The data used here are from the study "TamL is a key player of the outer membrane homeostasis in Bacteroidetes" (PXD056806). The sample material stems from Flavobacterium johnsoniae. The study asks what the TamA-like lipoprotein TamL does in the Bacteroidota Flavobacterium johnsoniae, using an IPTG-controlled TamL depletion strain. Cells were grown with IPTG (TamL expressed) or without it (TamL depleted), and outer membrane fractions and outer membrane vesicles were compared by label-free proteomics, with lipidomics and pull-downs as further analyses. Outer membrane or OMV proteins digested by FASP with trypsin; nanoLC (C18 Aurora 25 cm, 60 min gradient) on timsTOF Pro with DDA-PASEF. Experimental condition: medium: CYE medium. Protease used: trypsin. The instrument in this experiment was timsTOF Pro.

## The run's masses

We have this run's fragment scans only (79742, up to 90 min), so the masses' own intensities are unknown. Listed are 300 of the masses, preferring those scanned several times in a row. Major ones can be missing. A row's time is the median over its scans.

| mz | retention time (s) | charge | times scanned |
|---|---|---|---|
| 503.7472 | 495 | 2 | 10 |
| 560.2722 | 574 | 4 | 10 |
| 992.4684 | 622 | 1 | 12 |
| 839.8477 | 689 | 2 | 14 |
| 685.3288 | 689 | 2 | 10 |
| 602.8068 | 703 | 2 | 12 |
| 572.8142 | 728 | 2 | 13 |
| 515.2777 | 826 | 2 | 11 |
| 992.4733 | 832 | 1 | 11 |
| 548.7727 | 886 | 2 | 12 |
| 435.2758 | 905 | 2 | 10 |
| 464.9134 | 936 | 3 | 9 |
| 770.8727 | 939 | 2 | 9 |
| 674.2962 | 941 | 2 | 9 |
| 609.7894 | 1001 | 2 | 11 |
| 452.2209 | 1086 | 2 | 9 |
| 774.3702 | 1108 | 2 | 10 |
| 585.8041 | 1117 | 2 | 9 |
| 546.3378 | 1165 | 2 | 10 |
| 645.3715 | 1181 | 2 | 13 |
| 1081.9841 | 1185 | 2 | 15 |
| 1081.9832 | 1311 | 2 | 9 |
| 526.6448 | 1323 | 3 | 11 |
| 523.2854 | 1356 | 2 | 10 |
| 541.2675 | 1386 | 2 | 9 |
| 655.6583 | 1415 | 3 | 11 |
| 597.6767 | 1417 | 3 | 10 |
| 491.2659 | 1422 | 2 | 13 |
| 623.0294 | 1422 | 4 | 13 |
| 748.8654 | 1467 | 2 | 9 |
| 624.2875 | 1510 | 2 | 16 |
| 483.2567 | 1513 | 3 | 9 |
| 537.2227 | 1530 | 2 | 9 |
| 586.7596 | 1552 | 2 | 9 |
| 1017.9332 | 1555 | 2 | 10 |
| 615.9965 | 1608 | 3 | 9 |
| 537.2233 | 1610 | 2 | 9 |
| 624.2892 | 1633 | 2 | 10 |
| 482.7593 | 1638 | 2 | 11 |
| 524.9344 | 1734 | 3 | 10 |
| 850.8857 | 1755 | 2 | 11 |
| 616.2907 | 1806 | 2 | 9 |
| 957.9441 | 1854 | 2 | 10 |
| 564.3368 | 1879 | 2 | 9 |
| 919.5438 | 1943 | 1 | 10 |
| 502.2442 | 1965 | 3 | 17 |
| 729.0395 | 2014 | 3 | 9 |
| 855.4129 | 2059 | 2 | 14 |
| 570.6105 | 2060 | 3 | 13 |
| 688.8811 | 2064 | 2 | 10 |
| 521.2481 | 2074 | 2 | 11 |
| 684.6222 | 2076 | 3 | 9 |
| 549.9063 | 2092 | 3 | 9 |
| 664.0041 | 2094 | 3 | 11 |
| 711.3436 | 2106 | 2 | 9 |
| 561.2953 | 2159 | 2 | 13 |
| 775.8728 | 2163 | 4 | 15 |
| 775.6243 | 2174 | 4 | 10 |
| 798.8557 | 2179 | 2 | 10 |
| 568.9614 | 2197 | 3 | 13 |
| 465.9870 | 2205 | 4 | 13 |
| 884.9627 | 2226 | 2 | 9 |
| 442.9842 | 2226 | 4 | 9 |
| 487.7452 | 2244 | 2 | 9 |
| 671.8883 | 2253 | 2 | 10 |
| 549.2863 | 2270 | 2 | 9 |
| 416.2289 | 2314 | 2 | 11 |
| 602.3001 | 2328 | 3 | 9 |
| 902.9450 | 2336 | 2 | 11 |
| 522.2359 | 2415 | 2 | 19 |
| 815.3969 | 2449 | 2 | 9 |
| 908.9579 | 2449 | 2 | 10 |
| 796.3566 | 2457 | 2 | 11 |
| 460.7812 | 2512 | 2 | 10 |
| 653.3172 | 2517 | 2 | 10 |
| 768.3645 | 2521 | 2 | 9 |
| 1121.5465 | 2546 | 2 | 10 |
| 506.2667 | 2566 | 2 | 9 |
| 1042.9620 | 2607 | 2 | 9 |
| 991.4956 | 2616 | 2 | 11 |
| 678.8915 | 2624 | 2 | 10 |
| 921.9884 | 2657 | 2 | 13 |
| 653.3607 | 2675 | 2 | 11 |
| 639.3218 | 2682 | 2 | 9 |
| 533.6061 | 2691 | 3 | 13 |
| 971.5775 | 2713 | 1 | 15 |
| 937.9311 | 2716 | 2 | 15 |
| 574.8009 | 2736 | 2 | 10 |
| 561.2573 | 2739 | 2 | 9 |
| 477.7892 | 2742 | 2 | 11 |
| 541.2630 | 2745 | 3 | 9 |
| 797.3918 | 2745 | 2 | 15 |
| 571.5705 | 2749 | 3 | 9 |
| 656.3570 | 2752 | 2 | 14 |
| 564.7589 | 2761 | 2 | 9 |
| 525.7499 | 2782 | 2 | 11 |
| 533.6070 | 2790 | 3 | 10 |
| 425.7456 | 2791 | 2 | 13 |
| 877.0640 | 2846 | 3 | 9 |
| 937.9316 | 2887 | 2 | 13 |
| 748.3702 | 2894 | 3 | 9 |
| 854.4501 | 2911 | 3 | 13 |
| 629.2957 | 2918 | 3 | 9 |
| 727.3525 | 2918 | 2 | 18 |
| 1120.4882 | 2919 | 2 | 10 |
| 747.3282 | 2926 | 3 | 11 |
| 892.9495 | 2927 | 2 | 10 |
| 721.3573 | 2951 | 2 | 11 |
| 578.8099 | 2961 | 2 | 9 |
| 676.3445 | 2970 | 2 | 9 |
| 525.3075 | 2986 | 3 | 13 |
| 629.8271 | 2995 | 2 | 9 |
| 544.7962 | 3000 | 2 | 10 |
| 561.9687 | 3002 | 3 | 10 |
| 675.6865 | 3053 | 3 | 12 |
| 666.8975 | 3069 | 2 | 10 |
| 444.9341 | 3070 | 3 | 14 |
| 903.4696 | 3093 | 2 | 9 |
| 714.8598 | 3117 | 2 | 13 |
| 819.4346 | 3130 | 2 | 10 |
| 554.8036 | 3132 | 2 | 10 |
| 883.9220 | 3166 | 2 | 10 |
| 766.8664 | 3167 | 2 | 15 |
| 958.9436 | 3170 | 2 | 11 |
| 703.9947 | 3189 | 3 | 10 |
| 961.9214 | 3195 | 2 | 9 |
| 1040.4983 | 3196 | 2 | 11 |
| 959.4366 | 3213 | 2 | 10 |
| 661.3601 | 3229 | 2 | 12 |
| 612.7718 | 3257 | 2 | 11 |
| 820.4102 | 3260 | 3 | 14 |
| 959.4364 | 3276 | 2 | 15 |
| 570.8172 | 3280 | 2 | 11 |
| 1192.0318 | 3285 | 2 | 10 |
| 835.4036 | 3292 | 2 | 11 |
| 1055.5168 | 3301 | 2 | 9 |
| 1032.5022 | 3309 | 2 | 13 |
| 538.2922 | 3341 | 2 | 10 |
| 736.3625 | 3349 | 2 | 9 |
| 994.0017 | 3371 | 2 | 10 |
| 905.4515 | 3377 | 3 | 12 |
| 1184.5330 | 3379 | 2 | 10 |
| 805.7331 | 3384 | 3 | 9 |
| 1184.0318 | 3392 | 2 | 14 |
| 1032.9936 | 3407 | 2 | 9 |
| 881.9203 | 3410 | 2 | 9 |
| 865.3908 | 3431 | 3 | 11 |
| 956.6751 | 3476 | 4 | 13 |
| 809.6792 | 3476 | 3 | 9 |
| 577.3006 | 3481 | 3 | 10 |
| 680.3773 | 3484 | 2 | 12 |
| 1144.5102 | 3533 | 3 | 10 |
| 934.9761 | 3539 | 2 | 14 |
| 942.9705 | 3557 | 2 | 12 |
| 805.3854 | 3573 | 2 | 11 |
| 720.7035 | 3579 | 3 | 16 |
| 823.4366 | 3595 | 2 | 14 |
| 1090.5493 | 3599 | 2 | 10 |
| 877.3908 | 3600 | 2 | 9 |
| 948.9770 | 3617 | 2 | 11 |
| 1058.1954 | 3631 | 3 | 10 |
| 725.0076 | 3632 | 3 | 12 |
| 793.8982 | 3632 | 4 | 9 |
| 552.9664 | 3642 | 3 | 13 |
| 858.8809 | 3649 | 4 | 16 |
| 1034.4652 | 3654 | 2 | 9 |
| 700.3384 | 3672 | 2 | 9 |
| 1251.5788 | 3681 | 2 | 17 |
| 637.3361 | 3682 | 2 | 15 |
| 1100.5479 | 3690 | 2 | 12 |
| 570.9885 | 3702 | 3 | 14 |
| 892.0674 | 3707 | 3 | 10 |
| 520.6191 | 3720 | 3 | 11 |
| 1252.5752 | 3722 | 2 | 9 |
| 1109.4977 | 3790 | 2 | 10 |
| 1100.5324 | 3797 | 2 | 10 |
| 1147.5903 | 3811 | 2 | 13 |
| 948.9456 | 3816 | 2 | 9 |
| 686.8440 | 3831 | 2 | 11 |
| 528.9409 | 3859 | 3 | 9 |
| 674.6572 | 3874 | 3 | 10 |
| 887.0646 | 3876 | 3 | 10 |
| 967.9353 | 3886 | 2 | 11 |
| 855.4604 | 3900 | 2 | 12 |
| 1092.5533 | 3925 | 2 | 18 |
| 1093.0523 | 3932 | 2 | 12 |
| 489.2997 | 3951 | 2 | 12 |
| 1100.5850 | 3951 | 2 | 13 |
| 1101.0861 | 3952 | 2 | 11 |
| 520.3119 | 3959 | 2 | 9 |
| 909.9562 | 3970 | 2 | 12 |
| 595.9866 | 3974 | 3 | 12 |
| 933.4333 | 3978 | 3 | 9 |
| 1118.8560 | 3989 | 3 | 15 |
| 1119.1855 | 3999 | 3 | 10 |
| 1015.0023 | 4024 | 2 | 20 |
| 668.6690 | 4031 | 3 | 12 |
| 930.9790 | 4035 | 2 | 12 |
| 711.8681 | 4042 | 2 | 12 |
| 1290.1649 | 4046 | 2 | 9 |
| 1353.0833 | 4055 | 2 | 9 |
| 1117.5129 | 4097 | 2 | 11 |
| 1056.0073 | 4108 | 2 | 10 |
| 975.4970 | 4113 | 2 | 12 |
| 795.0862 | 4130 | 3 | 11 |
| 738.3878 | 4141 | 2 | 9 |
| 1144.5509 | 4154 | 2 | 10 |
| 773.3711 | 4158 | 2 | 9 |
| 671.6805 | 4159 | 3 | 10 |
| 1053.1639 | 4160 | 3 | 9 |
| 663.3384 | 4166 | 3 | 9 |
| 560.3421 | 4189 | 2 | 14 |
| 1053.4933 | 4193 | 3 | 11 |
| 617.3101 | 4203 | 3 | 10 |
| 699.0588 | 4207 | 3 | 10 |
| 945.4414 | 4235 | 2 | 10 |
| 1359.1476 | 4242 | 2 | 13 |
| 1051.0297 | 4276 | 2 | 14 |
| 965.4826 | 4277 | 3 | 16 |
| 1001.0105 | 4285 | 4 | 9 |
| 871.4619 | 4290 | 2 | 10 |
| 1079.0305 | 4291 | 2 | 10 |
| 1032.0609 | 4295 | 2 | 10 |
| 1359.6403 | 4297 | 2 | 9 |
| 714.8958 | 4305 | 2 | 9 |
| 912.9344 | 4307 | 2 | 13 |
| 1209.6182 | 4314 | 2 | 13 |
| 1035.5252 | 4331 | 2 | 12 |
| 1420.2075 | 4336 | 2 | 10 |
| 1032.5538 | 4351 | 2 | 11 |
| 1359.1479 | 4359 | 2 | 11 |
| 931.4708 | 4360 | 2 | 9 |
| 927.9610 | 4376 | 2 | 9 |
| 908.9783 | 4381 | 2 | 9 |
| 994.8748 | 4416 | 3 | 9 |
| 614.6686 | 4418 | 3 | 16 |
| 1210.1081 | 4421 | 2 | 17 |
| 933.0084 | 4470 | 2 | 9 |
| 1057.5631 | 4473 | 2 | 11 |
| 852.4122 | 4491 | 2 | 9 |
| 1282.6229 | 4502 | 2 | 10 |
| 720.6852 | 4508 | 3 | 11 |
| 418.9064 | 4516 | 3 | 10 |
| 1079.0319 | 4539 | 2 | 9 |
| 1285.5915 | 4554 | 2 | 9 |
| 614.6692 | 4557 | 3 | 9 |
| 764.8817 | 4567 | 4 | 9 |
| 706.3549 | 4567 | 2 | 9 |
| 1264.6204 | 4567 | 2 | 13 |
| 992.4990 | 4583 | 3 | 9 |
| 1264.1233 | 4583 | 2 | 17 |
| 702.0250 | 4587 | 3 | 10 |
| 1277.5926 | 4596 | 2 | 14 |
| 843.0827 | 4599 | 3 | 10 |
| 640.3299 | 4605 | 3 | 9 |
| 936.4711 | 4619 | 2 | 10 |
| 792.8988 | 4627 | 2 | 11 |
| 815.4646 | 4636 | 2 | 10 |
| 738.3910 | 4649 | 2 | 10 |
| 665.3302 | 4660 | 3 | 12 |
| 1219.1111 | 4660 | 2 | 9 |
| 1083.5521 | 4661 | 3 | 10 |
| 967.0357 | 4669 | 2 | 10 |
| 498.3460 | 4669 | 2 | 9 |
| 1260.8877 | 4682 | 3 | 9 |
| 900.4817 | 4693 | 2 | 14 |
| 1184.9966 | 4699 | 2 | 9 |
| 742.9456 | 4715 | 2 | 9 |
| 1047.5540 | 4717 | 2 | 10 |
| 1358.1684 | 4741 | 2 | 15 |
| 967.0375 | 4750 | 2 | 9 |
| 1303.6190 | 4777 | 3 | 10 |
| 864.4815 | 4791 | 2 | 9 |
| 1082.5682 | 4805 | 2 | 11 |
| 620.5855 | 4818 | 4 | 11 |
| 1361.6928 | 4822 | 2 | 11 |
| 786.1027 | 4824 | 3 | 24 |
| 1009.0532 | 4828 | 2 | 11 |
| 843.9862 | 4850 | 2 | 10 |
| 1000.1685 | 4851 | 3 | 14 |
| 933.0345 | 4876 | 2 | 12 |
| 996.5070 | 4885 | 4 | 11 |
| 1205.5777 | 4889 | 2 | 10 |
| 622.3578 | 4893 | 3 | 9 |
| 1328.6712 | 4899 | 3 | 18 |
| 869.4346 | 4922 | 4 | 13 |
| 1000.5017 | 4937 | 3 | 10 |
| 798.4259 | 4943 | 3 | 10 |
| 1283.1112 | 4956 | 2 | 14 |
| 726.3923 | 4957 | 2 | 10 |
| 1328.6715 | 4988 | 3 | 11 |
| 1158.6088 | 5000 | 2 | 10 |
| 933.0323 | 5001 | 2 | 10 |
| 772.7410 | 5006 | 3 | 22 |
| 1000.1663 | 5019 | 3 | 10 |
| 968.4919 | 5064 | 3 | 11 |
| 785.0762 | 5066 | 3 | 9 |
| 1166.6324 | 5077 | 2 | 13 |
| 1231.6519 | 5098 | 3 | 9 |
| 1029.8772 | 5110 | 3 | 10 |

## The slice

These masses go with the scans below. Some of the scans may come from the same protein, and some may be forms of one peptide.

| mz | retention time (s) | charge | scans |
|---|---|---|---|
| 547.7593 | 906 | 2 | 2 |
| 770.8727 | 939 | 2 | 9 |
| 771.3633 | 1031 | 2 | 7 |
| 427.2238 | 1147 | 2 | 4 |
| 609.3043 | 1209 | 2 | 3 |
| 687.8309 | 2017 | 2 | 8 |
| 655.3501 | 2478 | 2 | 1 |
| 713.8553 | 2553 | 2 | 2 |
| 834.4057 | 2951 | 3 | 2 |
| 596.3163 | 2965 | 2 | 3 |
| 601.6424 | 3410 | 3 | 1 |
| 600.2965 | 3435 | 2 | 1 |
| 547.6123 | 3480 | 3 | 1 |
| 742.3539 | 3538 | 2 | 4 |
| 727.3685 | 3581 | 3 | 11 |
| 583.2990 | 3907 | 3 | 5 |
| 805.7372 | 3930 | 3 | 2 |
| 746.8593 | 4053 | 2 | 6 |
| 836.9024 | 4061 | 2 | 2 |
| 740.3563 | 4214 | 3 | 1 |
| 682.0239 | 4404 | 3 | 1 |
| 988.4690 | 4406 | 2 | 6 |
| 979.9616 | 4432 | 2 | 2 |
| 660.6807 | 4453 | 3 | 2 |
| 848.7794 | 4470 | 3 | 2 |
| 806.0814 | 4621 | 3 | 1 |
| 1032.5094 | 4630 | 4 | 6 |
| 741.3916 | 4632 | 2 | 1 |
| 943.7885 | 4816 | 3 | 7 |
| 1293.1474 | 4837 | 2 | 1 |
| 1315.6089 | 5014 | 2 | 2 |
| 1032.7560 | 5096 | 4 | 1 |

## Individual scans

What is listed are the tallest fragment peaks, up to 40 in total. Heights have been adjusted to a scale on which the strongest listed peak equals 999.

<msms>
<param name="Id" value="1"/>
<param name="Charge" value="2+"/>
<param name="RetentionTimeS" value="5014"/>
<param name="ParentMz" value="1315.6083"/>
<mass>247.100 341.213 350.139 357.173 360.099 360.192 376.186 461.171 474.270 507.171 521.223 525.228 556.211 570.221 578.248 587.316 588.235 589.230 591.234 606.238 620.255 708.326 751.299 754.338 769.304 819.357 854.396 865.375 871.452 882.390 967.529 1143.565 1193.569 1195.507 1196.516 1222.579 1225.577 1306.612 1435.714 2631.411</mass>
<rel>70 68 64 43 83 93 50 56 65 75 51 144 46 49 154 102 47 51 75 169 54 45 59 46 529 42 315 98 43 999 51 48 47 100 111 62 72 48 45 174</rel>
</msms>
Best candidate: EDDFVYLPTDPLASTSYENILGGN, fairly confident
Fragment ions: {"882.390": "b7", "769.304": "b6", "854.396": "a7", "606.238": "b5", "578.248": "a5", "1196.516": "b10 M+1", "587.316": "y6", "1195.507": "b10", "360.192": "y4", "360.099": "b3", "507.171": "b4", "1225.577": "y12", "247.100": "y3", "751.299": "b6-18", "1306.612": "parent-18(2+)", "588.235": "b5-18", "1435.714": "y14"}

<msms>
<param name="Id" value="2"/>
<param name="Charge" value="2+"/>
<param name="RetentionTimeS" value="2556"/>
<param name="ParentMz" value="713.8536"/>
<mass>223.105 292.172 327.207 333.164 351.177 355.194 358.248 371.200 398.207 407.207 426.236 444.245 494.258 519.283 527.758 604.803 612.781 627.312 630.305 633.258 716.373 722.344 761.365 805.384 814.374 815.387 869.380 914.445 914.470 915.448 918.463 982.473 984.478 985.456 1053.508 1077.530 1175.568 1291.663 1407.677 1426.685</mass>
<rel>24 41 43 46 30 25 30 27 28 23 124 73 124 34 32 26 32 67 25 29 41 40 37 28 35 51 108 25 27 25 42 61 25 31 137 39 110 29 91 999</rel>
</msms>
Best candidate: TASLAIM[Oxidation]NNPSYK via the M+1 peak, fairly confident
Fragment ions: {"1053.508": "y9", "494.258": "y4", "426.236": "b5-18", "869.380": "y7", "444.245": "b5", "627.312": "y11(2+)", "982.473": "y8", "918.463": "y8-64", "722.344": "y6", "805.384": "y7-64", "914.445": "b9-18", "915.448": "b9-18 M+1", "355.194": "b4-18"}

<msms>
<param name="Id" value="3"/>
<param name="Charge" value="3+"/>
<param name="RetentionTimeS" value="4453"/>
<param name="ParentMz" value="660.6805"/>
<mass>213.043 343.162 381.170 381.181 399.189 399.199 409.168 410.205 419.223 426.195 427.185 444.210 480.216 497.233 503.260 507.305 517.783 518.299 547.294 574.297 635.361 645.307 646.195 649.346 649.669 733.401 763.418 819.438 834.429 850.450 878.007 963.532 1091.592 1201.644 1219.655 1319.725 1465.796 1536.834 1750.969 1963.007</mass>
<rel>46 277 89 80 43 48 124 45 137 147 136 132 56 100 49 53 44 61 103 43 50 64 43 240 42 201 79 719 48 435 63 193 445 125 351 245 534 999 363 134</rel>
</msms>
Best candidate: NDLTAFVQGAISQQGFKR, leaning or DNLTAFVQGAISQQGFKR, doubtful
Fragment ions (best match): {"1536.834": "y14", "819.438": "y15(2+)", "1465.796": "y13", "1091.592": "y10", "850.450": "y7", "1750.969": "y16", "1219.655": "y11", "343.162": "b3", "733.401": "y13(2+)", "963.532": "y8", "426.195": "b4-18", "427.185": "b4-17", "444.210": "b4", "1201.644": "y11-18", "497.233": "b5-18", "763.418": "y6", "507.305": "y4", "635.361": "y5", "517.783": "y9(2+)"}

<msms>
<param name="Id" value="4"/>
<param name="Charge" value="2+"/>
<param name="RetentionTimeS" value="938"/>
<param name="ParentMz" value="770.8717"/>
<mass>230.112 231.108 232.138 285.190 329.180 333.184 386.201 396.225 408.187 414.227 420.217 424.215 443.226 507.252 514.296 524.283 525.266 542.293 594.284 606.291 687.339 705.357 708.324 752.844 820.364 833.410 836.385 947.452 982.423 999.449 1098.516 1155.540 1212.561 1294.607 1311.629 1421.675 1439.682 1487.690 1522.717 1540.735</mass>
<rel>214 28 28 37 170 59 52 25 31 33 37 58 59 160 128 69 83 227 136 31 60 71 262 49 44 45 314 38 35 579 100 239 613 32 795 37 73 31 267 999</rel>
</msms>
Best candidate: TQVGGVYQNSSSTGR, confident
Fragment ions: {"1540.735": "parent", "1311.629": "y13", "1212.561": "y12", "999.449": "y9", "836.385": "y8", "708.324": "y7", "1155.540": "y11", "542.293": "b6", "230.112": "b2", "329.180": "b3", "507.252": "y5", "594.284": "y6", "514.296": "a6", "1098.516": "y10", "525.266": "b6-17", "1439.682": "y14", "705.357": "b7", "524.283": "b6-18", "687.339": "b7-18", "443.226": "b5", "333.184": "y3", "386.201": "b4", "833.410": "b8", "947.452": "b9", "420.217": "y4", "1421.675": "y14-18", "982.423": "y9-17", "1294.607": "y13-17", "232.138": "y2"}

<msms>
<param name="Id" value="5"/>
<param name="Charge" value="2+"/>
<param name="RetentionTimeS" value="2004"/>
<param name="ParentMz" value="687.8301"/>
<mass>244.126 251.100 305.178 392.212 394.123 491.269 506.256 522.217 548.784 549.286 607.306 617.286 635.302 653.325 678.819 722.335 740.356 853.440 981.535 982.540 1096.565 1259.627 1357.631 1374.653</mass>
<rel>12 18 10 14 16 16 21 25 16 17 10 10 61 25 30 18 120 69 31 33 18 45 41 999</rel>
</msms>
Best candidate: DYDKISFNSTGK, confident
Fragment ions: {"1374.653": "parent", "740.356": "y7", "853.440": "y8", "635.302": "b5", "1259.627": "y11", "982.540": "y9 M+1", "981.535": "y9", "678.819": "parent-18(2+)", "653.325": "y6", "522.217": "b4", "506.256": "y5", "251.100": "a2", "1096.565": "y10", "722.335": "b6", "549.286": "y10(2+) M+1", "394.123": "b3", "548.784": "y10(2+)", "491.269": "y9(2+)", "392.212": "y4", "305.178": "y3", "617.286": "b5-18", "607.306": "a5"}

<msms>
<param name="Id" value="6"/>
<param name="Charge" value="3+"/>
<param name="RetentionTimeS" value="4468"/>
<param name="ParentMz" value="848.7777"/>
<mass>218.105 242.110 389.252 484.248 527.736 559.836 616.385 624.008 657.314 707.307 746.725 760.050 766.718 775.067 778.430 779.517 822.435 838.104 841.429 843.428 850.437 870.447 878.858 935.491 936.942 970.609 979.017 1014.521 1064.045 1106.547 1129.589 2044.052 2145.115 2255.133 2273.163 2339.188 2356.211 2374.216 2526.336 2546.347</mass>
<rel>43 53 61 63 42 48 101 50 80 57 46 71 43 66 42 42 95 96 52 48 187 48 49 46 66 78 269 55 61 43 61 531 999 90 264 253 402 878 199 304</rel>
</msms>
Best candidate: GITQTSSINSHDWFGALINLNKK, fairly confident
Fragment ions: {"2145.115": "y19", "2374.216": "y21", "2044.052": "y18", "2356.211": "y21-18", "979.017": "y17(2+)", "2273.163": "y20", "616.385": "y5", "2255.133": "y20-18", "657.314": "b7-18", "970.609": "y9", "484.248": "b5-17", "389.252": "y3", "1064.045": "y19-18(2+)", "870.447": "y15-17(2+)", "935.491": "y16(2+)", "778.430": "y13(2+)"}

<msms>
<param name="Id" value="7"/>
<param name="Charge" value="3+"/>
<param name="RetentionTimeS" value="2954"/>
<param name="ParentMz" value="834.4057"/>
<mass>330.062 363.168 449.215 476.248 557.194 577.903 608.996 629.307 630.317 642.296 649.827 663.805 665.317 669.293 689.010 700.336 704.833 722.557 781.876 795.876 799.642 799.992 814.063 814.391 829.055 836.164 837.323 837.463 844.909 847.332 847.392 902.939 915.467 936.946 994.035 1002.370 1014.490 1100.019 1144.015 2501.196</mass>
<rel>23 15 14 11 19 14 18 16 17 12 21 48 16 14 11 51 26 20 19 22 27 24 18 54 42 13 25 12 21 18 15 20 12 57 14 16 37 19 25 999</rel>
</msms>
Best candidate: AGANYNINEKHNVYVNAGFYSR, tentative
Fragment ions: {"936.946": "b17(2+)", "814.391": "y7", "700.336": "y6", "663.805": "b12(2+)", "704.833": "b13-17(2+)", "629.307": "y5"}

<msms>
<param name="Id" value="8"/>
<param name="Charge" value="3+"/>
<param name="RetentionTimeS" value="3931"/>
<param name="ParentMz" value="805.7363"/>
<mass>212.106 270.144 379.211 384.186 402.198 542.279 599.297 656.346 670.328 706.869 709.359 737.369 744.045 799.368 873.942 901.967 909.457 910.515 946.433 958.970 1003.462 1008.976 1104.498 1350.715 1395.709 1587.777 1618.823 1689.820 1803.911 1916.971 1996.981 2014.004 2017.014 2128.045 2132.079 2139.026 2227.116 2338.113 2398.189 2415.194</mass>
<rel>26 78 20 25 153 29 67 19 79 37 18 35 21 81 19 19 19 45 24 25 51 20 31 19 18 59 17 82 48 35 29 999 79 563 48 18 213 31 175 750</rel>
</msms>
Best candidate: STVNPNLTNEKITGFEAGYGFR, confident
Fragment ions: {"2014.004": "y18", "2415.194": "parent", "2128.045": "y19", "2227.116": "y20", "402.198": "b4", "1689.820": "y15", "799.368": "y7", "670.328": "y6", "270.144": "b3-18", "599.297": "y5", "1003.462": "y9", "706.869": "b13(2+)", "1916.971": "y17", "1104.498": "y10", "1996.981": "y18-17", "542.279": "y4", "384.186": "b4-18", "958.970": "y17(2+)", "946.433": "y8", "379.211": "y3", "656.346": "b12(2+)", "901.967": "y16(2+)", "709.359": "b7-17", "1395.709": "b13-17"}

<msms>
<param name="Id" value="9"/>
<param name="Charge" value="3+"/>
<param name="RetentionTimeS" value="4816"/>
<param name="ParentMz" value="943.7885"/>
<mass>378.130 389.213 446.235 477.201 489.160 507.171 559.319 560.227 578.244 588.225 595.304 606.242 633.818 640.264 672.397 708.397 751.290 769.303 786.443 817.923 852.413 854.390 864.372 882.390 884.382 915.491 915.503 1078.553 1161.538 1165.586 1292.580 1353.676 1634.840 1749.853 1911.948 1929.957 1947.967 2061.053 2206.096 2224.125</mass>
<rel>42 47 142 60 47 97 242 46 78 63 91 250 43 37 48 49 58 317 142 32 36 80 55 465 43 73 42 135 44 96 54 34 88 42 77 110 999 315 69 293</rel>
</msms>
Relative to scan 1, the neutral mass is about 199.14 Da heavier. Shared peaks include that scan's b4, b5, b6 and b7. Moved by the same mass: that scan's y3 to 446.235 (y5 here), y6 to 786.443 (y8 here), y14 to 1634.840 (y16 here).
Best candidate: EDDFVYLPTDPLASTSYENILGGNAK, confident
Fragment ions: {"1947.967": "y19", "882.390": "b7", "769.303": "b6", "2061.053": "y20", "2224.125": "y21", "606.242": "b5", "559.319": "y6", "786.443": "y8", "446.235": "y5", "1078.553": "y10", "1929.957": "y19-18", "507.171": "b4", "1165.586": "y11", "1634.840": "y16", "854.390": "a7", "578.244": "a5", "915.491": "y9", "2206.096": "y21-18", "588.225": "b5-18", "477.201": "int(DDFV)", "751.290": "b6-18", "864.372": "b7-18", "1292.580": "b11", "672.397": "y7", "489.160": "b4-18", "389.213": "y4", "633.818": "y12(2+)", "1749.853": "y17", "378.130": "int(DDF)", "1353.676": "y13", "817.923": "y16(2+)"}

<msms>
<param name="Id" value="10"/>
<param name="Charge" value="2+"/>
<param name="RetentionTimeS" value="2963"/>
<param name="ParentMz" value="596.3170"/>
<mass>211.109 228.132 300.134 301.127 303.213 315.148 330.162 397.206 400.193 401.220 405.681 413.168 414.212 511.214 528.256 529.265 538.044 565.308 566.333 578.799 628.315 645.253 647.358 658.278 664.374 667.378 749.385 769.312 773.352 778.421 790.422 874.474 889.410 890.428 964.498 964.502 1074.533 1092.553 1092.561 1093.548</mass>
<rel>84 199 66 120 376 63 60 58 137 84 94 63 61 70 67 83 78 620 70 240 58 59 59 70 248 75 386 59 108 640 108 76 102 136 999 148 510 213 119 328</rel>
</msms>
Best candidate: VQWNVFDKR, confident
Fragment ions: {"964.498": "y7", "778.421": "y6", "565.308": "y4", "1074.533": "y8-18", "303.213": "y2", "664.374": "y5", "228.132": "b2", "301.127": "int(WN)", "1092.561": "y8", "889.410": "b7", "211.109": "b2-17", "401.220": "y3-17", "528.256": "b4", "414.212": "b3", "647.358": "y5-17"}

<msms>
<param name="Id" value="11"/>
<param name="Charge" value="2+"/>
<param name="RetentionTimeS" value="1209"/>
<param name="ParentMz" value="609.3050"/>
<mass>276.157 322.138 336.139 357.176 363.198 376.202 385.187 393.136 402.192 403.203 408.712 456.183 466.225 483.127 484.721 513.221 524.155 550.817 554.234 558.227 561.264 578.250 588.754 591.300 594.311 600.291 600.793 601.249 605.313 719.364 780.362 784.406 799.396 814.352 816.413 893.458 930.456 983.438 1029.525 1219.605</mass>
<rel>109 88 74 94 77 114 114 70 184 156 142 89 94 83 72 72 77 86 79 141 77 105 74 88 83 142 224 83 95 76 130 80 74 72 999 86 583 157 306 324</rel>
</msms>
Compared with scan 8, this peptide measures about 1197.59 Da lighter. Moved by the same mass: that scan's y17 to 719.364 (y6 here), y18 to 816.413 (y7 here), y19 to 930.456 (y8 here), y20 to 1029.525 (y9 here).
Best candidate: STVNPNLTN[Deamidated]EK, fairly confident
Fragment ions: {"816.413": "y7", "930.456": "y8", "1029.525": "y9", "600.793": "parent-17(2+)", "408.712": "y7(2+)", "600.291": "parent-18(2+)", "276.157": "y2", "605.313": "y5", "719.364": "y6", "799.396": "y7-17"}

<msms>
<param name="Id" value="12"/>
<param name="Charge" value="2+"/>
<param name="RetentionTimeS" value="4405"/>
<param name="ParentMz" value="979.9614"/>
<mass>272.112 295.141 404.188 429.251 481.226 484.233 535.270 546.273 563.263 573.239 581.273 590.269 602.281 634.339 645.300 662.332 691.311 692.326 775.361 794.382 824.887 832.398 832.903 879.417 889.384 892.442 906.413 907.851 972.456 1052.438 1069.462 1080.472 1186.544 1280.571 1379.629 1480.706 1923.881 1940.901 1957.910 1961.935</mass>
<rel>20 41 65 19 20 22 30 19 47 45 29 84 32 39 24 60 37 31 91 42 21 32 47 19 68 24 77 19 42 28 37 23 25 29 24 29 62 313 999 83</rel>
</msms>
Best candidate: FFNATVNLYN[Ammonia-loss]TTWNDR, tentative or FFNATVN[Ammonia-loss]LYNTTWNDR, doubtful
Fragment ions (best match): {"590.269": "y4", "906.413": "y15(2+)", "889.384": "y7", "404.188": "y3", "662.332": "b6-18", "563.263": "b5-18", "832.903": "y14(2+)", "573.239": "y4-17", "794.382": "b7", "295.141": "b2", "691.311": "y5", "581.273": "b5", "1052.438": "y8"}

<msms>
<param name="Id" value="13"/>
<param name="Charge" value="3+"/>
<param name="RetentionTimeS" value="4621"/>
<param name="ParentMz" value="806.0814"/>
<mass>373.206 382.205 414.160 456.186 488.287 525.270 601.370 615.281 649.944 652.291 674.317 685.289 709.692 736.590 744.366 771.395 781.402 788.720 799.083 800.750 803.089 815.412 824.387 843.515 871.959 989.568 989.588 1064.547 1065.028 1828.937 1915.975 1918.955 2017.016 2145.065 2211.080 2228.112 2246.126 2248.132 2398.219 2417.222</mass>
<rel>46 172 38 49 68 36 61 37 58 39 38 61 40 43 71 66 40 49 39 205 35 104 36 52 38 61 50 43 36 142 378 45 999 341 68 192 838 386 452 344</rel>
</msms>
Compared with scan 6, this peptide measures about 128.09 Da lighter. Shifted by that mass: that scan's y5 to 488.287 (y4 here), y18 to 1915.975 (y17 here), y19 to 2017.016 (y18 here), y20 to 2145.065 (y19 here), y21 to 2246.126 (y20 here).
Best candidate: GITQTSSINSHDWFGALINLNK, fairly confident
Fragment ions: {"2017.016": "y18", "2246.126": "y20", "1915.975": "y17", "2145.065": "y19", "2228.112": "y20-18", "382.205": "b4-18", "1828.937": "y16", "488.287": "y4", "771.395": "b8-17", "989.568": "y9", "601.370": "y5", "1064.547": "y19-17(2+)"}

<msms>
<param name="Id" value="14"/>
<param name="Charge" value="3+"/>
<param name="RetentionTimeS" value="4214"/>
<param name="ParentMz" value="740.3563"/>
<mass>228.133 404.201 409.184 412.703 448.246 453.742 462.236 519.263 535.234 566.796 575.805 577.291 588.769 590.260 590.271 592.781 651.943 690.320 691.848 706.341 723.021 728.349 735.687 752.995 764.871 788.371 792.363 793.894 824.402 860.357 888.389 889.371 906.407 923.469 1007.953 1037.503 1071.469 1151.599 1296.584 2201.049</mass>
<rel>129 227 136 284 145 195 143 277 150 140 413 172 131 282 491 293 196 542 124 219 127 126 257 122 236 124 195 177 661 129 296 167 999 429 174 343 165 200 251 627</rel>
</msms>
Best candidate: SRFFNATVNLYNTTWNDR, fairly confident
Fragment ions: {"906.407": "y7", "824.402": "b7", "590.271": "y4", "923.469": "b8", "575.805": "b10(2+)", "1037.503": "b9", "888.389": "y7-18", "412.703": "b7(2+)", "519.263": "b9(2+)", "1296.584": "y10", "764.871": "b13(2+)", "706.341": "b6-17", "792.363": "y6", "889.371": "y7-17", "535.234": "y8(2+)", "462.236": "b8(2+)", "566.796": "b10-18(2+)", "409.184": "int(FFN)", "228.133": "int(NL)"}

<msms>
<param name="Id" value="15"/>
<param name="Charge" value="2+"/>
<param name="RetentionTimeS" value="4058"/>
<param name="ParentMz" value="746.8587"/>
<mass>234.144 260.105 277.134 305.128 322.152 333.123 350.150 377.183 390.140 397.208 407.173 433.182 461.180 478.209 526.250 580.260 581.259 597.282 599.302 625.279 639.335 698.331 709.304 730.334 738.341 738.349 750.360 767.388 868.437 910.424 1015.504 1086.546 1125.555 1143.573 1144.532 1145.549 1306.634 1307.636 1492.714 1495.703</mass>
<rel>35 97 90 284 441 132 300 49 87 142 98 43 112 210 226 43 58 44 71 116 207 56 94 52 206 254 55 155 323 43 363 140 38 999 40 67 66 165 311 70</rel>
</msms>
Best candidate: WYGAFTQLEYSK, confident
Fragment ions: {"1143.573": "y10", "322.152": "a2", "1015.504": "y8", "868.437": "y7", "1492.714": "parent", "350.150": "b2", "738.349": "parent-17(2+)", "526.250": "y4", "478.209": "b4", "639.335": "y5", "767.388": "y6", "397.208": "y3", "1086.546": "y9", "625.279": "b5", "407.173": "b3", "1306.634": "y11", "750.360": "y6-17", "377.183": "int(FTQ)", "597.282": "a5", "1125.555": "y10-18", "234.144": "y2"}

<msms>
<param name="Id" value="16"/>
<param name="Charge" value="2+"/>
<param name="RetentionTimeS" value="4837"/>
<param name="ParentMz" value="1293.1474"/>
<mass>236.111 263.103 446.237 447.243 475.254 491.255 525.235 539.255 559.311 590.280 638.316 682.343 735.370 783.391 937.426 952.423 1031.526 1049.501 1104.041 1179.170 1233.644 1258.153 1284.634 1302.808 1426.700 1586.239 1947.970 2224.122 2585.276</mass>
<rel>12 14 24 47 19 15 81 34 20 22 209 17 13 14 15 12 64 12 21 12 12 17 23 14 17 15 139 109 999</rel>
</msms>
Compared with scan 9, the neutral mass is about 244.06 Da lighter. Recurring here: that scan's y5, y19 and y21. Moved by the same mass: that scan's b4 to 263.103 (b2 here), b6 to 525.235 (b4 here), b7 to 638.316 (b5 here).
Best candidate: DFVYLPTDPLASTSYENILGGNAK, fairly confident
Fragment ions: {"2585.276": "parent", "638.316": "b5", "1947.970": "y19", "2224.122": "y21", "525.235": "b4", "446.237": "y5", "1284.634": "parent-17(2+)", "1104.041": "y21-17(2+)", "475.254": "int(YLPT)", "263.103": "b2", "735.370": "b6"}

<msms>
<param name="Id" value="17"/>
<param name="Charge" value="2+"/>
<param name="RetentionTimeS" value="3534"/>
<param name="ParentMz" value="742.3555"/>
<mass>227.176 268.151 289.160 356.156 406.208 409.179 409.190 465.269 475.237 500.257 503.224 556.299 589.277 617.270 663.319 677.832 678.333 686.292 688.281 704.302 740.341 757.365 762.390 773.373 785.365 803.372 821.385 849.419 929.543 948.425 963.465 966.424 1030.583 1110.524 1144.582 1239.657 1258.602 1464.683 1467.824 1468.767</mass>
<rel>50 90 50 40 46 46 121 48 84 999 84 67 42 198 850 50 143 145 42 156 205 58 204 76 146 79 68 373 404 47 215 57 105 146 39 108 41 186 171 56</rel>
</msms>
Best candidate: Q[Deamidated]PFFNSVYPNNR, fairly confident or QPFFNSVYPNNR via the M+1 peak, doubtful
Fragment ions (best match): {"500.257": "y4", "663.319": "y5", "849.419": "y7", "963.465": "y8", "762.390": "y6", "617.270": "b5-18", "704.302": "b6-18", "1110.524": "y9", "503.224": "b4-18", "803.372": "b7-18", "821.385": "b7", "966.424": "b8-18", "677.832": "y11(2+)", "289.160": "y2", "356.156": "b3-18"}

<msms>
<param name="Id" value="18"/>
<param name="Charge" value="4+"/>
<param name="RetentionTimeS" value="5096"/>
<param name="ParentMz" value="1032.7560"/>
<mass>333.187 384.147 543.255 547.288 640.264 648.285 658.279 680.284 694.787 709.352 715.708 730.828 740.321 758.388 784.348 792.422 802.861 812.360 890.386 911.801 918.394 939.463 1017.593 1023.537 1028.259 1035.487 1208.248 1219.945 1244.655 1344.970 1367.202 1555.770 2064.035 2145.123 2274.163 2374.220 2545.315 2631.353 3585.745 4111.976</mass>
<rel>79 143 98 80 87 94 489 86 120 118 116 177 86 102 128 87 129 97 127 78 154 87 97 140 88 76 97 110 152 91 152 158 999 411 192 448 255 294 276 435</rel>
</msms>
Best candidate: TGAGNAADPYVYNTTSGITQ[Deamidated]TSSINSHDWFGALINLNKK, doubtful or TGAGNAADPYVYNTTSGITQTSSIN[Deamidated]SHDWFGALINLNKK, doubtful or TGAGNAADPYVYNTTSGITQTSSINSHDWFGALINLN[Deamidated]KK, doubtful or TGAGNAADPYVYNTTSGITQTSSINSHDWFGALIN[Deamidated]LNKK, doubtful
Fragment ions (best match): {"658.279": "b8", "2145.123": "y19", "3585.745": "y32", "2545.315": "y23", "2274.163": "y20", "918.394": "b10", "1244.655": "y22(2+)", "1367.202": "y25(2+)", "384.147": "b5-17", "715.708": "y19(3+)", "543.255": "b7", "1028.259": "parent-18(4+)", "640.264": "b8-18", "911.801": "y25(3+)"}

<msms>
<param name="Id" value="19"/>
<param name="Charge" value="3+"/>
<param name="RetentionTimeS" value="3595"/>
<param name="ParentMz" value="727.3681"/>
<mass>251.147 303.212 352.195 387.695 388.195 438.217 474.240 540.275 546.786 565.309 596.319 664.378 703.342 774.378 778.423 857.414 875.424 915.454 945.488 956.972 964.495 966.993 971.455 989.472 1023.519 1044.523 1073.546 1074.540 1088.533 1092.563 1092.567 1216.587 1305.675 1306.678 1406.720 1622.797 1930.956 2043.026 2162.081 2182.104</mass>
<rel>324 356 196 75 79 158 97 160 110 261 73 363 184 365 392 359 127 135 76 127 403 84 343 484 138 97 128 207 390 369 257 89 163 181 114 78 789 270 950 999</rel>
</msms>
Against scan 10, the neutral mass is about 988.46 Da heavier. Shared peaks include that scan's y2, y4, y5, y6, y7 and y8. Moved by the same mass: scan 10's b2 to 1216.587 (b11 here).
Best candidate: HLTSTYATNVQWNVFDKR, confident
Fragment ions: {"989.472": "b9", "964.495": "y7", "778.423": "y6", "1088.533": "b10", "1092.563": "y8", "774.378": "b7", "664.378": "y5", "857.414": "b8-18", "303.212": "y2", "971.455": "b9-18", "251.147": "b2", "2043.026": "y17", "565.309": "y4", "1074.540": "y8-18", "352.195": "b3", "703.342": "b6", "1306.678": "y10 M+1", "1305.675": "y10", "540.275": "b5", "438.217": "b8(2+)", "875.424": "b8", "956.972": "y16-17(2+)", "1406.720": "y11", "546.786": "y8(2+)", "474.240": "y7-17(2+)", "1216.587": "b11", "1622.797": "y13-18", "387.695": "b7(2+)", "596.319": "y9(2+)"}

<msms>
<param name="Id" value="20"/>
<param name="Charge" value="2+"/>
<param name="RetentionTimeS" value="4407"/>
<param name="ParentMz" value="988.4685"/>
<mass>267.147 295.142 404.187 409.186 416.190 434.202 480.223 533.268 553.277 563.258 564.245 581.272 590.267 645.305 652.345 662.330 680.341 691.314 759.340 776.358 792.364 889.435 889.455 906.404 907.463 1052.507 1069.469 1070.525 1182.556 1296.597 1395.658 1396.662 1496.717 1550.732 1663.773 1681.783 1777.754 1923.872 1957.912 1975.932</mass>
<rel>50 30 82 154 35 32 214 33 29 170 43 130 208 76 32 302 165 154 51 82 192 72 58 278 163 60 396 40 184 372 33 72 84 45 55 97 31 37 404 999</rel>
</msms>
Compared with scan 14, the neutral mass is about 243.12 Da lighter. Recurring here: that scan's y4, y6, y7 and y10. Moved by the same mass: scan 14's b7 to 581.272 (b5 here), b8 to 680.341 (b6 here).
Best candidate: FFNATVNLYNTTWNDR, confident
Fragment ions: {"1975.932": "parent", "1069.469": "y8", "1296.597": "y10", "662.330": "b6-18", "906.404": "y7", "480.223": "b4", "590.267": "y4", "792.364": "y6", "1182.556": "y9", "563.258": "b5-18", "680.341": "b6", "907.463": "b8", "409.186": "b3", "691.314": "y5", "581.272": "b5", "1681.783": "y14", "1496.717": "y12", "404.187": "y3", "1052.507": "b9-18", "889.455": "b8-18", "1663.773": "y14-18", "267.147": "a2", "1550.732": "y13-17", "564.245": "b5-17", "1070.525": "b9", "1395.658": "y11", "434.202": "int(FNAT)", "652.345": "a6", "295.142": "b2", "553.277": "a5"}

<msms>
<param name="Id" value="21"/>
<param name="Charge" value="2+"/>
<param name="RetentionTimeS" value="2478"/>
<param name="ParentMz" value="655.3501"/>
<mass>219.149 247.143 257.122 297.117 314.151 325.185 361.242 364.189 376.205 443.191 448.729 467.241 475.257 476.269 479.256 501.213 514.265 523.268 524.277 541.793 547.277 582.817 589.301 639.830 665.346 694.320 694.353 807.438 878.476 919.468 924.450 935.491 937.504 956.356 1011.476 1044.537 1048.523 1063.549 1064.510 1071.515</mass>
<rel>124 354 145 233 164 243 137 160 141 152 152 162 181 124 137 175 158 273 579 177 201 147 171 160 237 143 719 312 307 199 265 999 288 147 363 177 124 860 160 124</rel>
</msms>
Best candidate: FVQGAISQQGFK, confident
Fragment ions: {"935.491": "y9", "1063.549": "y10", "694.353": "y6", "247.143": "b2", "807.438": "y7", "878.476": "y8", "523.268": "y10-18(2+)", "257.122": "int(QQ)", "479.256": "y4", "219.149": "a2"}

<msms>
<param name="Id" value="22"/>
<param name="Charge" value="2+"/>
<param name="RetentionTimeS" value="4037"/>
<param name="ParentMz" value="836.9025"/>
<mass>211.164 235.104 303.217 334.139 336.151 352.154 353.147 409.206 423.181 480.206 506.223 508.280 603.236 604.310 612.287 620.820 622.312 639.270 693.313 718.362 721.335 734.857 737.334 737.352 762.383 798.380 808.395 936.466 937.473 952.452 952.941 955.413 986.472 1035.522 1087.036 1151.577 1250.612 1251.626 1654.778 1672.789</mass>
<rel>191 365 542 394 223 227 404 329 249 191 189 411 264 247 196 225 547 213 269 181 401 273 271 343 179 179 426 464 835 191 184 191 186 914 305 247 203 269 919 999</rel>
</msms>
Best candidate: STYATNVQWNVFDK, confident
Fragment ions: {"1672.789": "parent", "1035.522": "y8", "622.312": "y5", "936.466": "y7", "808.395": "y6", "508.280": "y4", "334.139": "b3-18", "737.352": "b7", "409.206": "y3", "1251.626": "y10 M+1", "423.181": "b4", "604.310": "y5-18", "352.154": "b3", "1250.612": "y10", "506.223": "b5-18"}

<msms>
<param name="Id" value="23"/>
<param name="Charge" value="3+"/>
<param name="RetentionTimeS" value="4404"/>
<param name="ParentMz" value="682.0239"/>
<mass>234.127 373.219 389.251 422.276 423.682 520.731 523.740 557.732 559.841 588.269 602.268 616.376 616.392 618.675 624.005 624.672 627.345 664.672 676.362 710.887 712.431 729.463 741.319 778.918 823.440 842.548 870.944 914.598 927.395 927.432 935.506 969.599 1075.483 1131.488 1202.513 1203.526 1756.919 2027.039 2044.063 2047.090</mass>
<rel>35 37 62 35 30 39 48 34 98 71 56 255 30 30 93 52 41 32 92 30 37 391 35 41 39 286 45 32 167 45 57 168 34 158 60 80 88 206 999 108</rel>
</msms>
Compared with scan 6, this peptide measures about 500.26 Da lighter. Recurring here: scan 6's y3, y5 and y16(2+).
Best candidate: SSINSHDWFGALINLNKK, confident
Fragment ions: {"2044.063": "parent", "729.463": "y6", "842.548": "y7", "616.376": "y5", "927.395": "b8", "1131.488": "b10", "624.005": "y16(3+)", "1756.919": "y15", "1203.526": "b11 M+1", "389.251": "y3", "1202.513": "b11", "935.506": "y16(2+)", "712.431": "y6-17", "741.319": "b7", "557.732": "b10-17(2+)"}

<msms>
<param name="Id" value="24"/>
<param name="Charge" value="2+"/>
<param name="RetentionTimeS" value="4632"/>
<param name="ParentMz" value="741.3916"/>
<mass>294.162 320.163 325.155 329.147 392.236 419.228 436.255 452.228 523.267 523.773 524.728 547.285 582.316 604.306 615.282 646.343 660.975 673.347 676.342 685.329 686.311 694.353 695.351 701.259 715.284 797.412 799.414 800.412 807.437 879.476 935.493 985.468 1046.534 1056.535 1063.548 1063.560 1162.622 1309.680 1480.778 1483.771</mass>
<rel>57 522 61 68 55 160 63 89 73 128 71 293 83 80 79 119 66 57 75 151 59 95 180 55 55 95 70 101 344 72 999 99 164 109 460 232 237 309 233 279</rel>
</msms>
Compared with scan 21, this peptide measures about 172.08 Da heavier. Recurring here: scan 21's y6, y7, y9 and y10. Moved by the same mass: that scan's b2 to 419.228 (b4 here).
Best candidate: TAFVQGAISQQGFK, confident
Fragment ions: {"935.493": "y9", "320.163": "b3", "1063.548": "y10", "807.437": "y7", "1309.680": "y12", "547.285": "b5", "1162.622": "y11", "1046.534": "y10-17", "419.228": "b4", "523.773": "y10-17(2+)", "646.343": "y12-18(2+)", "694.353": "y6", "604.306": "b6", "676.342": "y6-18", "523.267": "y10-18(2+)"}

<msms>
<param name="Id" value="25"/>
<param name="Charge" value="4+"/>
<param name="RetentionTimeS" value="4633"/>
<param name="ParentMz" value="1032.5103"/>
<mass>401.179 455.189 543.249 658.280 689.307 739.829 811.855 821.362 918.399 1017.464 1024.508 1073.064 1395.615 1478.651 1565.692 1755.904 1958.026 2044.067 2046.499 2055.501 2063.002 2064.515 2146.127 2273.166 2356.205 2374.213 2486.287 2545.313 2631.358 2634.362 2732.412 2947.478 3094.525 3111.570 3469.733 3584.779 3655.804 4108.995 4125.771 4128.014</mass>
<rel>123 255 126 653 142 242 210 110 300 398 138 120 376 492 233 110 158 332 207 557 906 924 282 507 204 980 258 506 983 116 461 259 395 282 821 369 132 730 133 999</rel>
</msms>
Relative to scan 6, the neutral mass is about 1582.70 Da heavier. Recurring here: scan 6's y18, y20 and y21.
Best candidate: TGAGNAADPYVYNTTSGITQTSSINSHDWFGALINLNKK, fairly confident
Fragment ions: {"2631.358": "y24", "2374.213": "y21", "3469.733": "y31", "658.280": "b8", "2273.166": "y20", "1478.651": "b15-18", "2732.412": "y25", "1017.464": "b11", "1395.615": "b14", "3584.779": "y32", "2044.067": "y18", "918.399": "b10", "2947.478": "y27", "455.189": "b6-17", "1565.692": "b16-18", "2356.205": "y21-18", "3655.804": "y33", "543.249": "b7", "401.179": "b5", "1073.064": "y19(2+)"}

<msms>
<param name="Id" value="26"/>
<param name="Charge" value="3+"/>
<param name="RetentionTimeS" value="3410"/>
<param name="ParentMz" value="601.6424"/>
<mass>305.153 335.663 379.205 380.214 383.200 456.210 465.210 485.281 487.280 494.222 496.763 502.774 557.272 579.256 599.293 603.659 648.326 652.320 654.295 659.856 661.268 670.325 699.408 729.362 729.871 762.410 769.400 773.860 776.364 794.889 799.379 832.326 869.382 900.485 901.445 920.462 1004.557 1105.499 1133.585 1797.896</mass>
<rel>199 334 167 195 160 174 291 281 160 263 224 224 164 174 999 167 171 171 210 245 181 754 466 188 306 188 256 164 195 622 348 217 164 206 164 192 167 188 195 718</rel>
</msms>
Against scan 8, the neutral mass is about 612.28 Da lighter. The peaks in common include that scan's y3, y5, y6 and y7.
Best candidate: LTNEKITGFEAGYGFR, fairly confident
Fragment ions: {"599.293": "y5", "670.325": "y6", "794.889": "y14(2+)", "699.408": "b6", "799.379": "y7", "335.663": "y6(2+)", "465.210": "y8-17(2+)", "502.774": "b9(2+)", "1133.585": "b10", "729.362": "y13-17(2+)", "379.205": "y3", "1004.557": "b9"}

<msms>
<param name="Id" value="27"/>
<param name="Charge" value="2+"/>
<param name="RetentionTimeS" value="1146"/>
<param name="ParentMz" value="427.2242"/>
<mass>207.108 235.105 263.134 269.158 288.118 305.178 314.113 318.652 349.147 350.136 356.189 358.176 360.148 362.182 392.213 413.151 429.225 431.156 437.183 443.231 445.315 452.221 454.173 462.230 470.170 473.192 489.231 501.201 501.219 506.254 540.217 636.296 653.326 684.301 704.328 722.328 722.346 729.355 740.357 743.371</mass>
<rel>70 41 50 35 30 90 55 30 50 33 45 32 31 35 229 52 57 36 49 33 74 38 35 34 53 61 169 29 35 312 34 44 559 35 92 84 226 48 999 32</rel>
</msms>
Relative to scan 5, the neutral mass is about 521.21 Da lighter. The peaks in common include scan 5's y3, y4, y5, y6 and y7.
Best candidate: ISFNSTGK, confident
Fragment ions: {"740.357": "y7", "653.326": "y6", "506.254": "y5", "392.213": "y4", "722.346": "y7-18", "489.231": "y5-17", "305.178": "y3", "349.147": "int(SFN)", "636.296": "y6-17", "235.105": "int(SF)", "462.230": "b4", "360.148": "int(NSTG)", "318.652": "y6-17(2+)"}

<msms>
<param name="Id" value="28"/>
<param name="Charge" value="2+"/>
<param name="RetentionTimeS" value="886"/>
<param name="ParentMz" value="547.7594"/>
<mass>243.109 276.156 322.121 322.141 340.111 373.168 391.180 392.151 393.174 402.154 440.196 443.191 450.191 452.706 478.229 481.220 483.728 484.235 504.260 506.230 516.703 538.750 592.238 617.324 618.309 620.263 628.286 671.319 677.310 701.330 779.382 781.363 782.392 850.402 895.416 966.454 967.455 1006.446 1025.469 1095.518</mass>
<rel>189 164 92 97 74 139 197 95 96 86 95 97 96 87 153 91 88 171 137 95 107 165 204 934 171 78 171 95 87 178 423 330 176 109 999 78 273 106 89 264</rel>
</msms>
Best candidate: AGANYNIN[Deamidated]EK, fairly confident or AGANYN[Deamidated]INEK, doubtful
Fragment ions (best match): {"895.416": "y7", "781.363": "y6", "391.180": "y3", "243.109": "int(GAN)", "618.309": "y5", "538.750": "parent-18(2+)", "276.156": "y2", "373.168": "y3-18", "504.260": "y4", "1006.446": "y9-17", "483.728": "y8(2+)", "966.454": "y8"}

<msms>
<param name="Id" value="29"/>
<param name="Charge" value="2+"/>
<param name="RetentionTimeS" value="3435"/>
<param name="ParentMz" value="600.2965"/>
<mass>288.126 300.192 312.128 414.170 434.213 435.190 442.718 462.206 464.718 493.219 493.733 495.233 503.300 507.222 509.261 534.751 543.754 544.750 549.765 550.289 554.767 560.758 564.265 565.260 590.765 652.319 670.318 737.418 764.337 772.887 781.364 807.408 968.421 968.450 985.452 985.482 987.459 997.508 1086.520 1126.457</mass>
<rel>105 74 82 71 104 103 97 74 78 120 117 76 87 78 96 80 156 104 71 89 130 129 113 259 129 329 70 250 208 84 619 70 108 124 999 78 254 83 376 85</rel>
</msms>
Best candidate: no confident match

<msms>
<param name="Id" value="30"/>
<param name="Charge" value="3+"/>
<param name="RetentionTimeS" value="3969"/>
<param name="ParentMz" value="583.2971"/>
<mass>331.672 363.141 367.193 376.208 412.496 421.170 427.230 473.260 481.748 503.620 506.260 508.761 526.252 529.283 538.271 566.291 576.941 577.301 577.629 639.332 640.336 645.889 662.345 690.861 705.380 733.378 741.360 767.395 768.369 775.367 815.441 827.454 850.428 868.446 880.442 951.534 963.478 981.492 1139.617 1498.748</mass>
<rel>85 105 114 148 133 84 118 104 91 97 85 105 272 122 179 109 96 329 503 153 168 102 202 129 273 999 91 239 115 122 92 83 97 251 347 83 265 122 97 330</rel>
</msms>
Relative to scan 15, this peptide measures about 255.17 Da heavier. Recurring here: that scan's y4, y5, y6 and y7. Shifted by that mass: that scan's b3 to 662.345 (b5 here), b4 to 733.378 (b6 here), b5 to 880.442 (b7 here).
Best candidate: VRWYGAFTQLEYSK, fairly confident
Fragment ions: {"733.378": "b6", "577.629": "parent-17(3+)", "880.442": "b7", "577.301": "parent-18(3+)", "705.380": "a6", "526.252": "y4", "963.478": "b8-18", "868.446": "y7", "767.395": "y6", "662.345": "b5", "639.332": "y5", "981.492": "b8", "367.193": "b6(2+)", "850.428": "y7-18", "331.672": "b5(2+)"}

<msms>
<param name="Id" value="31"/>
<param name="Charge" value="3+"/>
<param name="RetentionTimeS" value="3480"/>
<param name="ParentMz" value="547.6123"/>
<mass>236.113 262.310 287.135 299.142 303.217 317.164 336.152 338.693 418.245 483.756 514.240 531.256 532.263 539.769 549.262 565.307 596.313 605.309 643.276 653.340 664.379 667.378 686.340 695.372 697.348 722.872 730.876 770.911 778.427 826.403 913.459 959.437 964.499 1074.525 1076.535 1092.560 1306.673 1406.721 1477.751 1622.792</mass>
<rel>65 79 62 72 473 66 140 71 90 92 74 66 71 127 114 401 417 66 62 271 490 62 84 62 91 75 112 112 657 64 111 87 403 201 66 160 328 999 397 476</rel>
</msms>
Relative to scan 10, the neutral mass is about 449.20 Da heavier. The peaks in common include that scan's y2, y4, y5, y6, y7 and y8.
Best candidate: YATNVQWNVFDKR, confident
Fragment ions: {"1406.721": "y11", "778.427": "y6", "664.379": "y5", "303.217": "y2", "596.313": "y9(2+)", "964.499": "y7", "565.307": "y4", "1477.751": "y12", "653.340": "y10(2+)", "1092.560": "y8", "336.152": "b3", "549.262": "b5", "730.876": "y12-17(2+)", "418.245": "y3", "959.437": "b8-18", "531.256": "b5-18", "1076.535": "b9", "287.135": "int(ATN)"}

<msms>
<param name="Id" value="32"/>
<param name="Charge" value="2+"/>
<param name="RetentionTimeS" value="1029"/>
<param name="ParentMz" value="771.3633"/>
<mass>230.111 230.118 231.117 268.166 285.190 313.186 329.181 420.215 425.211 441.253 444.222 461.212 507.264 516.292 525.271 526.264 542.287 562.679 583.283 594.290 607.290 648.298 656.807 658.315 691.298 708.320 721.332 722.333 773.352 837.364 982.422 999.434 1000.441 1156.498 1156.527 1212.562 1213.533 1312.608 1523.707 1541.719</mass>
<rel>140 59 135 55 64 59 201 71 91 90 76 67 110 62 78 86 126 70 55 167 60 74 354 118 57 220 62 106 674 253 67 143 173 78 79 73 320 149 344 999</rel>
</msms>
Relative to scan 4, the neutral mass is about 0.98 Da heavier. Shared peaks include scan 4's b2, b3, b6, y4, y6 and y7. Shifted by that mass: scan 4's y8 to 837.364, y9 to 1000.441, y11 to 1156.527, y12 to 1213.533, y13 to 1312.608.
Best candidate: TQVGGVYQ[Deamidated]NSSSTGR, confident
Fragment ions: {"1541.719": "parent", "656.807": "y13(2+)", "1213.533": "y12", "837.364": "y8", "708.320": "y7", "329.181": "b3", "1000.441": "y9", "594.290": "y6", "1312.608": "y13", "230.111": "b2", "542.287": "b6", "425.211": "b5-18", "1156.527": "y11", "525.271": "b6-17", "648.298": "y13-17(2+)", "420.215": "y4", "982.422": "y9-18", "313.186": "int(VGGV)", "691.298": "y7-17"}

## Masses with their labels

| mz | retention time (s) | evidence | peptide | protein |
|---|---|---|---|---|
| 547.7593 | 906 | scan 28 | AGANYNIN[Deamidated]EK (site uncertain) | SusC-like TonB-dependent receptor (A5FLZ8) |
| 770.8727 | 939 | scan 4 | TQVGGVYQNSSSTGR | SusC-like TonB-dependent receptor (A5FLZ8) |
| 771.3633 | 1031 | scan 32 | TQVGGVYQ[Deamidated]NSSSTGR | SusC-like TonB-dependent receptor (A5FLZ8) |
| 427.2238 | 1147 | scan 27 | ISFNSTGK | SusC-like TonB-dependent receptor (A5FLZ8) |
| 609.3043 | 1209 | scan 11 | STVNPNLTN[Deamidated]EK | SusC-like TonB-dependent receptor (A5FLZ8) |
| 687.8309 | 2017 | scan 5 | DYDKISFNSTGK | SusC-like TonB-dependent receptor (A5FLZ8) |
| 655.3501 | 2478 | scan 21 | FVQGAISQQGFK | SusC-like TonB-dependent receptor (A5FLZ8) |
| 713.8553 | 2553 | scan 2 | TASLAIM[Oxidation]NNPSYK via the M+1 peak | RagB/SusD domain protein (A5FAF6) |
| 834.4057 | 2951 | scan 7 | AGANYNINEKHNVYVNAGFYSR (uncertain) | SusC-like TonB-dependent receptor (A5FLZ8), if the peptide is right |
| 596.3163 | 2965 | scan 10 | VQWNVFDKR | SusC-like TonB-dependent receptor (A5FLZ8) |
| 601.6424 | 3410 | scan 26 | LTNEKITGFEAGYGFR | SusC-like TonB-dependent receptor (A5FLZ8) |
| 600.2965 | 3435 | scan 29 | unlabelled | - |
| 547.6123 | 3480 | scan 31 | YATNVQWNVFDKR | SusC-like TonB-dependent receptor (A5FLZ8) |
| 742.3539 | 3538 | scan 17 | Q[Deamidated]PFFNSVYPNNR | SusC-like TonB-dependent receptor (A5FLZ8) |
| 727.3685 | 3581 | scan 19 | HLTSTYATNVQWNVFDKR | SusC-like TonB-dependent receptor (A5FLZ8) |
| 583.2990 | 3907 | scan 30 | VRWYGAFTQLEYSK | SusC-like TonB-dependent receptor (A5FLZ8) |
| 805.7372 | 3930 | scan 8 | STVNPNLTNEKITGFEAGYGFR | SusC-like TonB-dependent receptor (A5FLZ8) |
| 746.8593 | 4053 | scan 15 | WYGAFTQLEYSK | SusC-like TonB-dependent receptor (A5FLZ8) |
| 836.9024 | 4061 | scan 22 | STYATNVQWNVFDK | SusC-like TonB-dependent receptor (A5FLZ8) |
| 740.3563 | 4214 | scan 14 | SRFFNATVNLYNTTWNDR | SusC-like TonB-dependent receptor (A5FLZ8) |
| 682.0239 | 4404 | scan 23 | SSINSHDWFGALINLNKK | SusC-like TonB-dependent receptor (A5FLZ8) |
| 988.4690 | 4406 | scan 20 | FFNATVNLYNTTWNDR | SusC-like TonB-dependent receptor (A5FLZ8) |
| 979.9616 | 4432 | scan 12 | FFNATVNLYN[Ammonia-loss]TTWNDR (only a guess) | SusC-like TonB-dependent receptor (A5FLZ8), if the peptide is right |
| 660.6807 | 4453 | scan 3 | NDLTAFVQGAISQQGFKR (uncertain) | a variant or close relative of SusC-like TonB-dependent receptor (A5FLZ8), if the peptide is right |
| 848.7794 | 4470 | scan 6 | GITQTSSINSHDWFGALINLNKK | SusC-like TonB-dependent receptor (A5FLZ8) |
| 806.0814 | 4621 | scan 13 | GITQTSSINSHDWFGALINLNK | SusC-like TonB-dependent receptor (A5FLZ8) |
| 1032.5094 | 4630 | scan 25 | TGAGNAADPYVYNTTSGITQTSSINSHDWFGALINLNKK | SusC-like TonB-dependent receptor (A5FLZ8) |
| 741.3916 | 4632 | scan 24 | TAFVQGAISQQGFK | SusC-like TonB-dependent receptor (A5FLZ8) |
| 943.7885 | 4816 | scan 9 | EDDFVYLPTDPLASTSYENILGGNAK | SusC-like TonB-dependent receptor (A5FLZ8) |
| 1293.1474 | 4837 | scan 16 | DFVYLPTDPLASTSYENILGGNAK | SusC-like TonB-dependent receptor (A5FLZ8) |
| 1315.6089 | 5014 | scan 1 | EDDFVYLPTDPLASTSYENILGGN | SusC-like TonB-dependent receptor (A5FLZ8) |
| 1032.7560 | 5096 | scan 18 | TGAGNAADPYVYNTTSGITQ[Deamidated]TSSINSHDWFGALINLNKK (only a guess) | SusC-like TonB-dependent receptor (A5FLZ8), if the peptide is right |

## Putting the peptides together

- Scans 1, 4, 5, 6, 8, 9, 10, 11, 13, 14, 15, 16, 17, 19, 20, 21, 22, 23, 24, 25, 26, 27, 28, 30, 31 and 32: 25 peptides of SusC-like TonB-dependent receptor (Fjoh_0736, A5FLZ8). These scans cover residues 446-499, 546-589, 593-606, 608-643 and 656-707 of its 942 residues. Scans 3, 7, 12 and 18 may belong here too.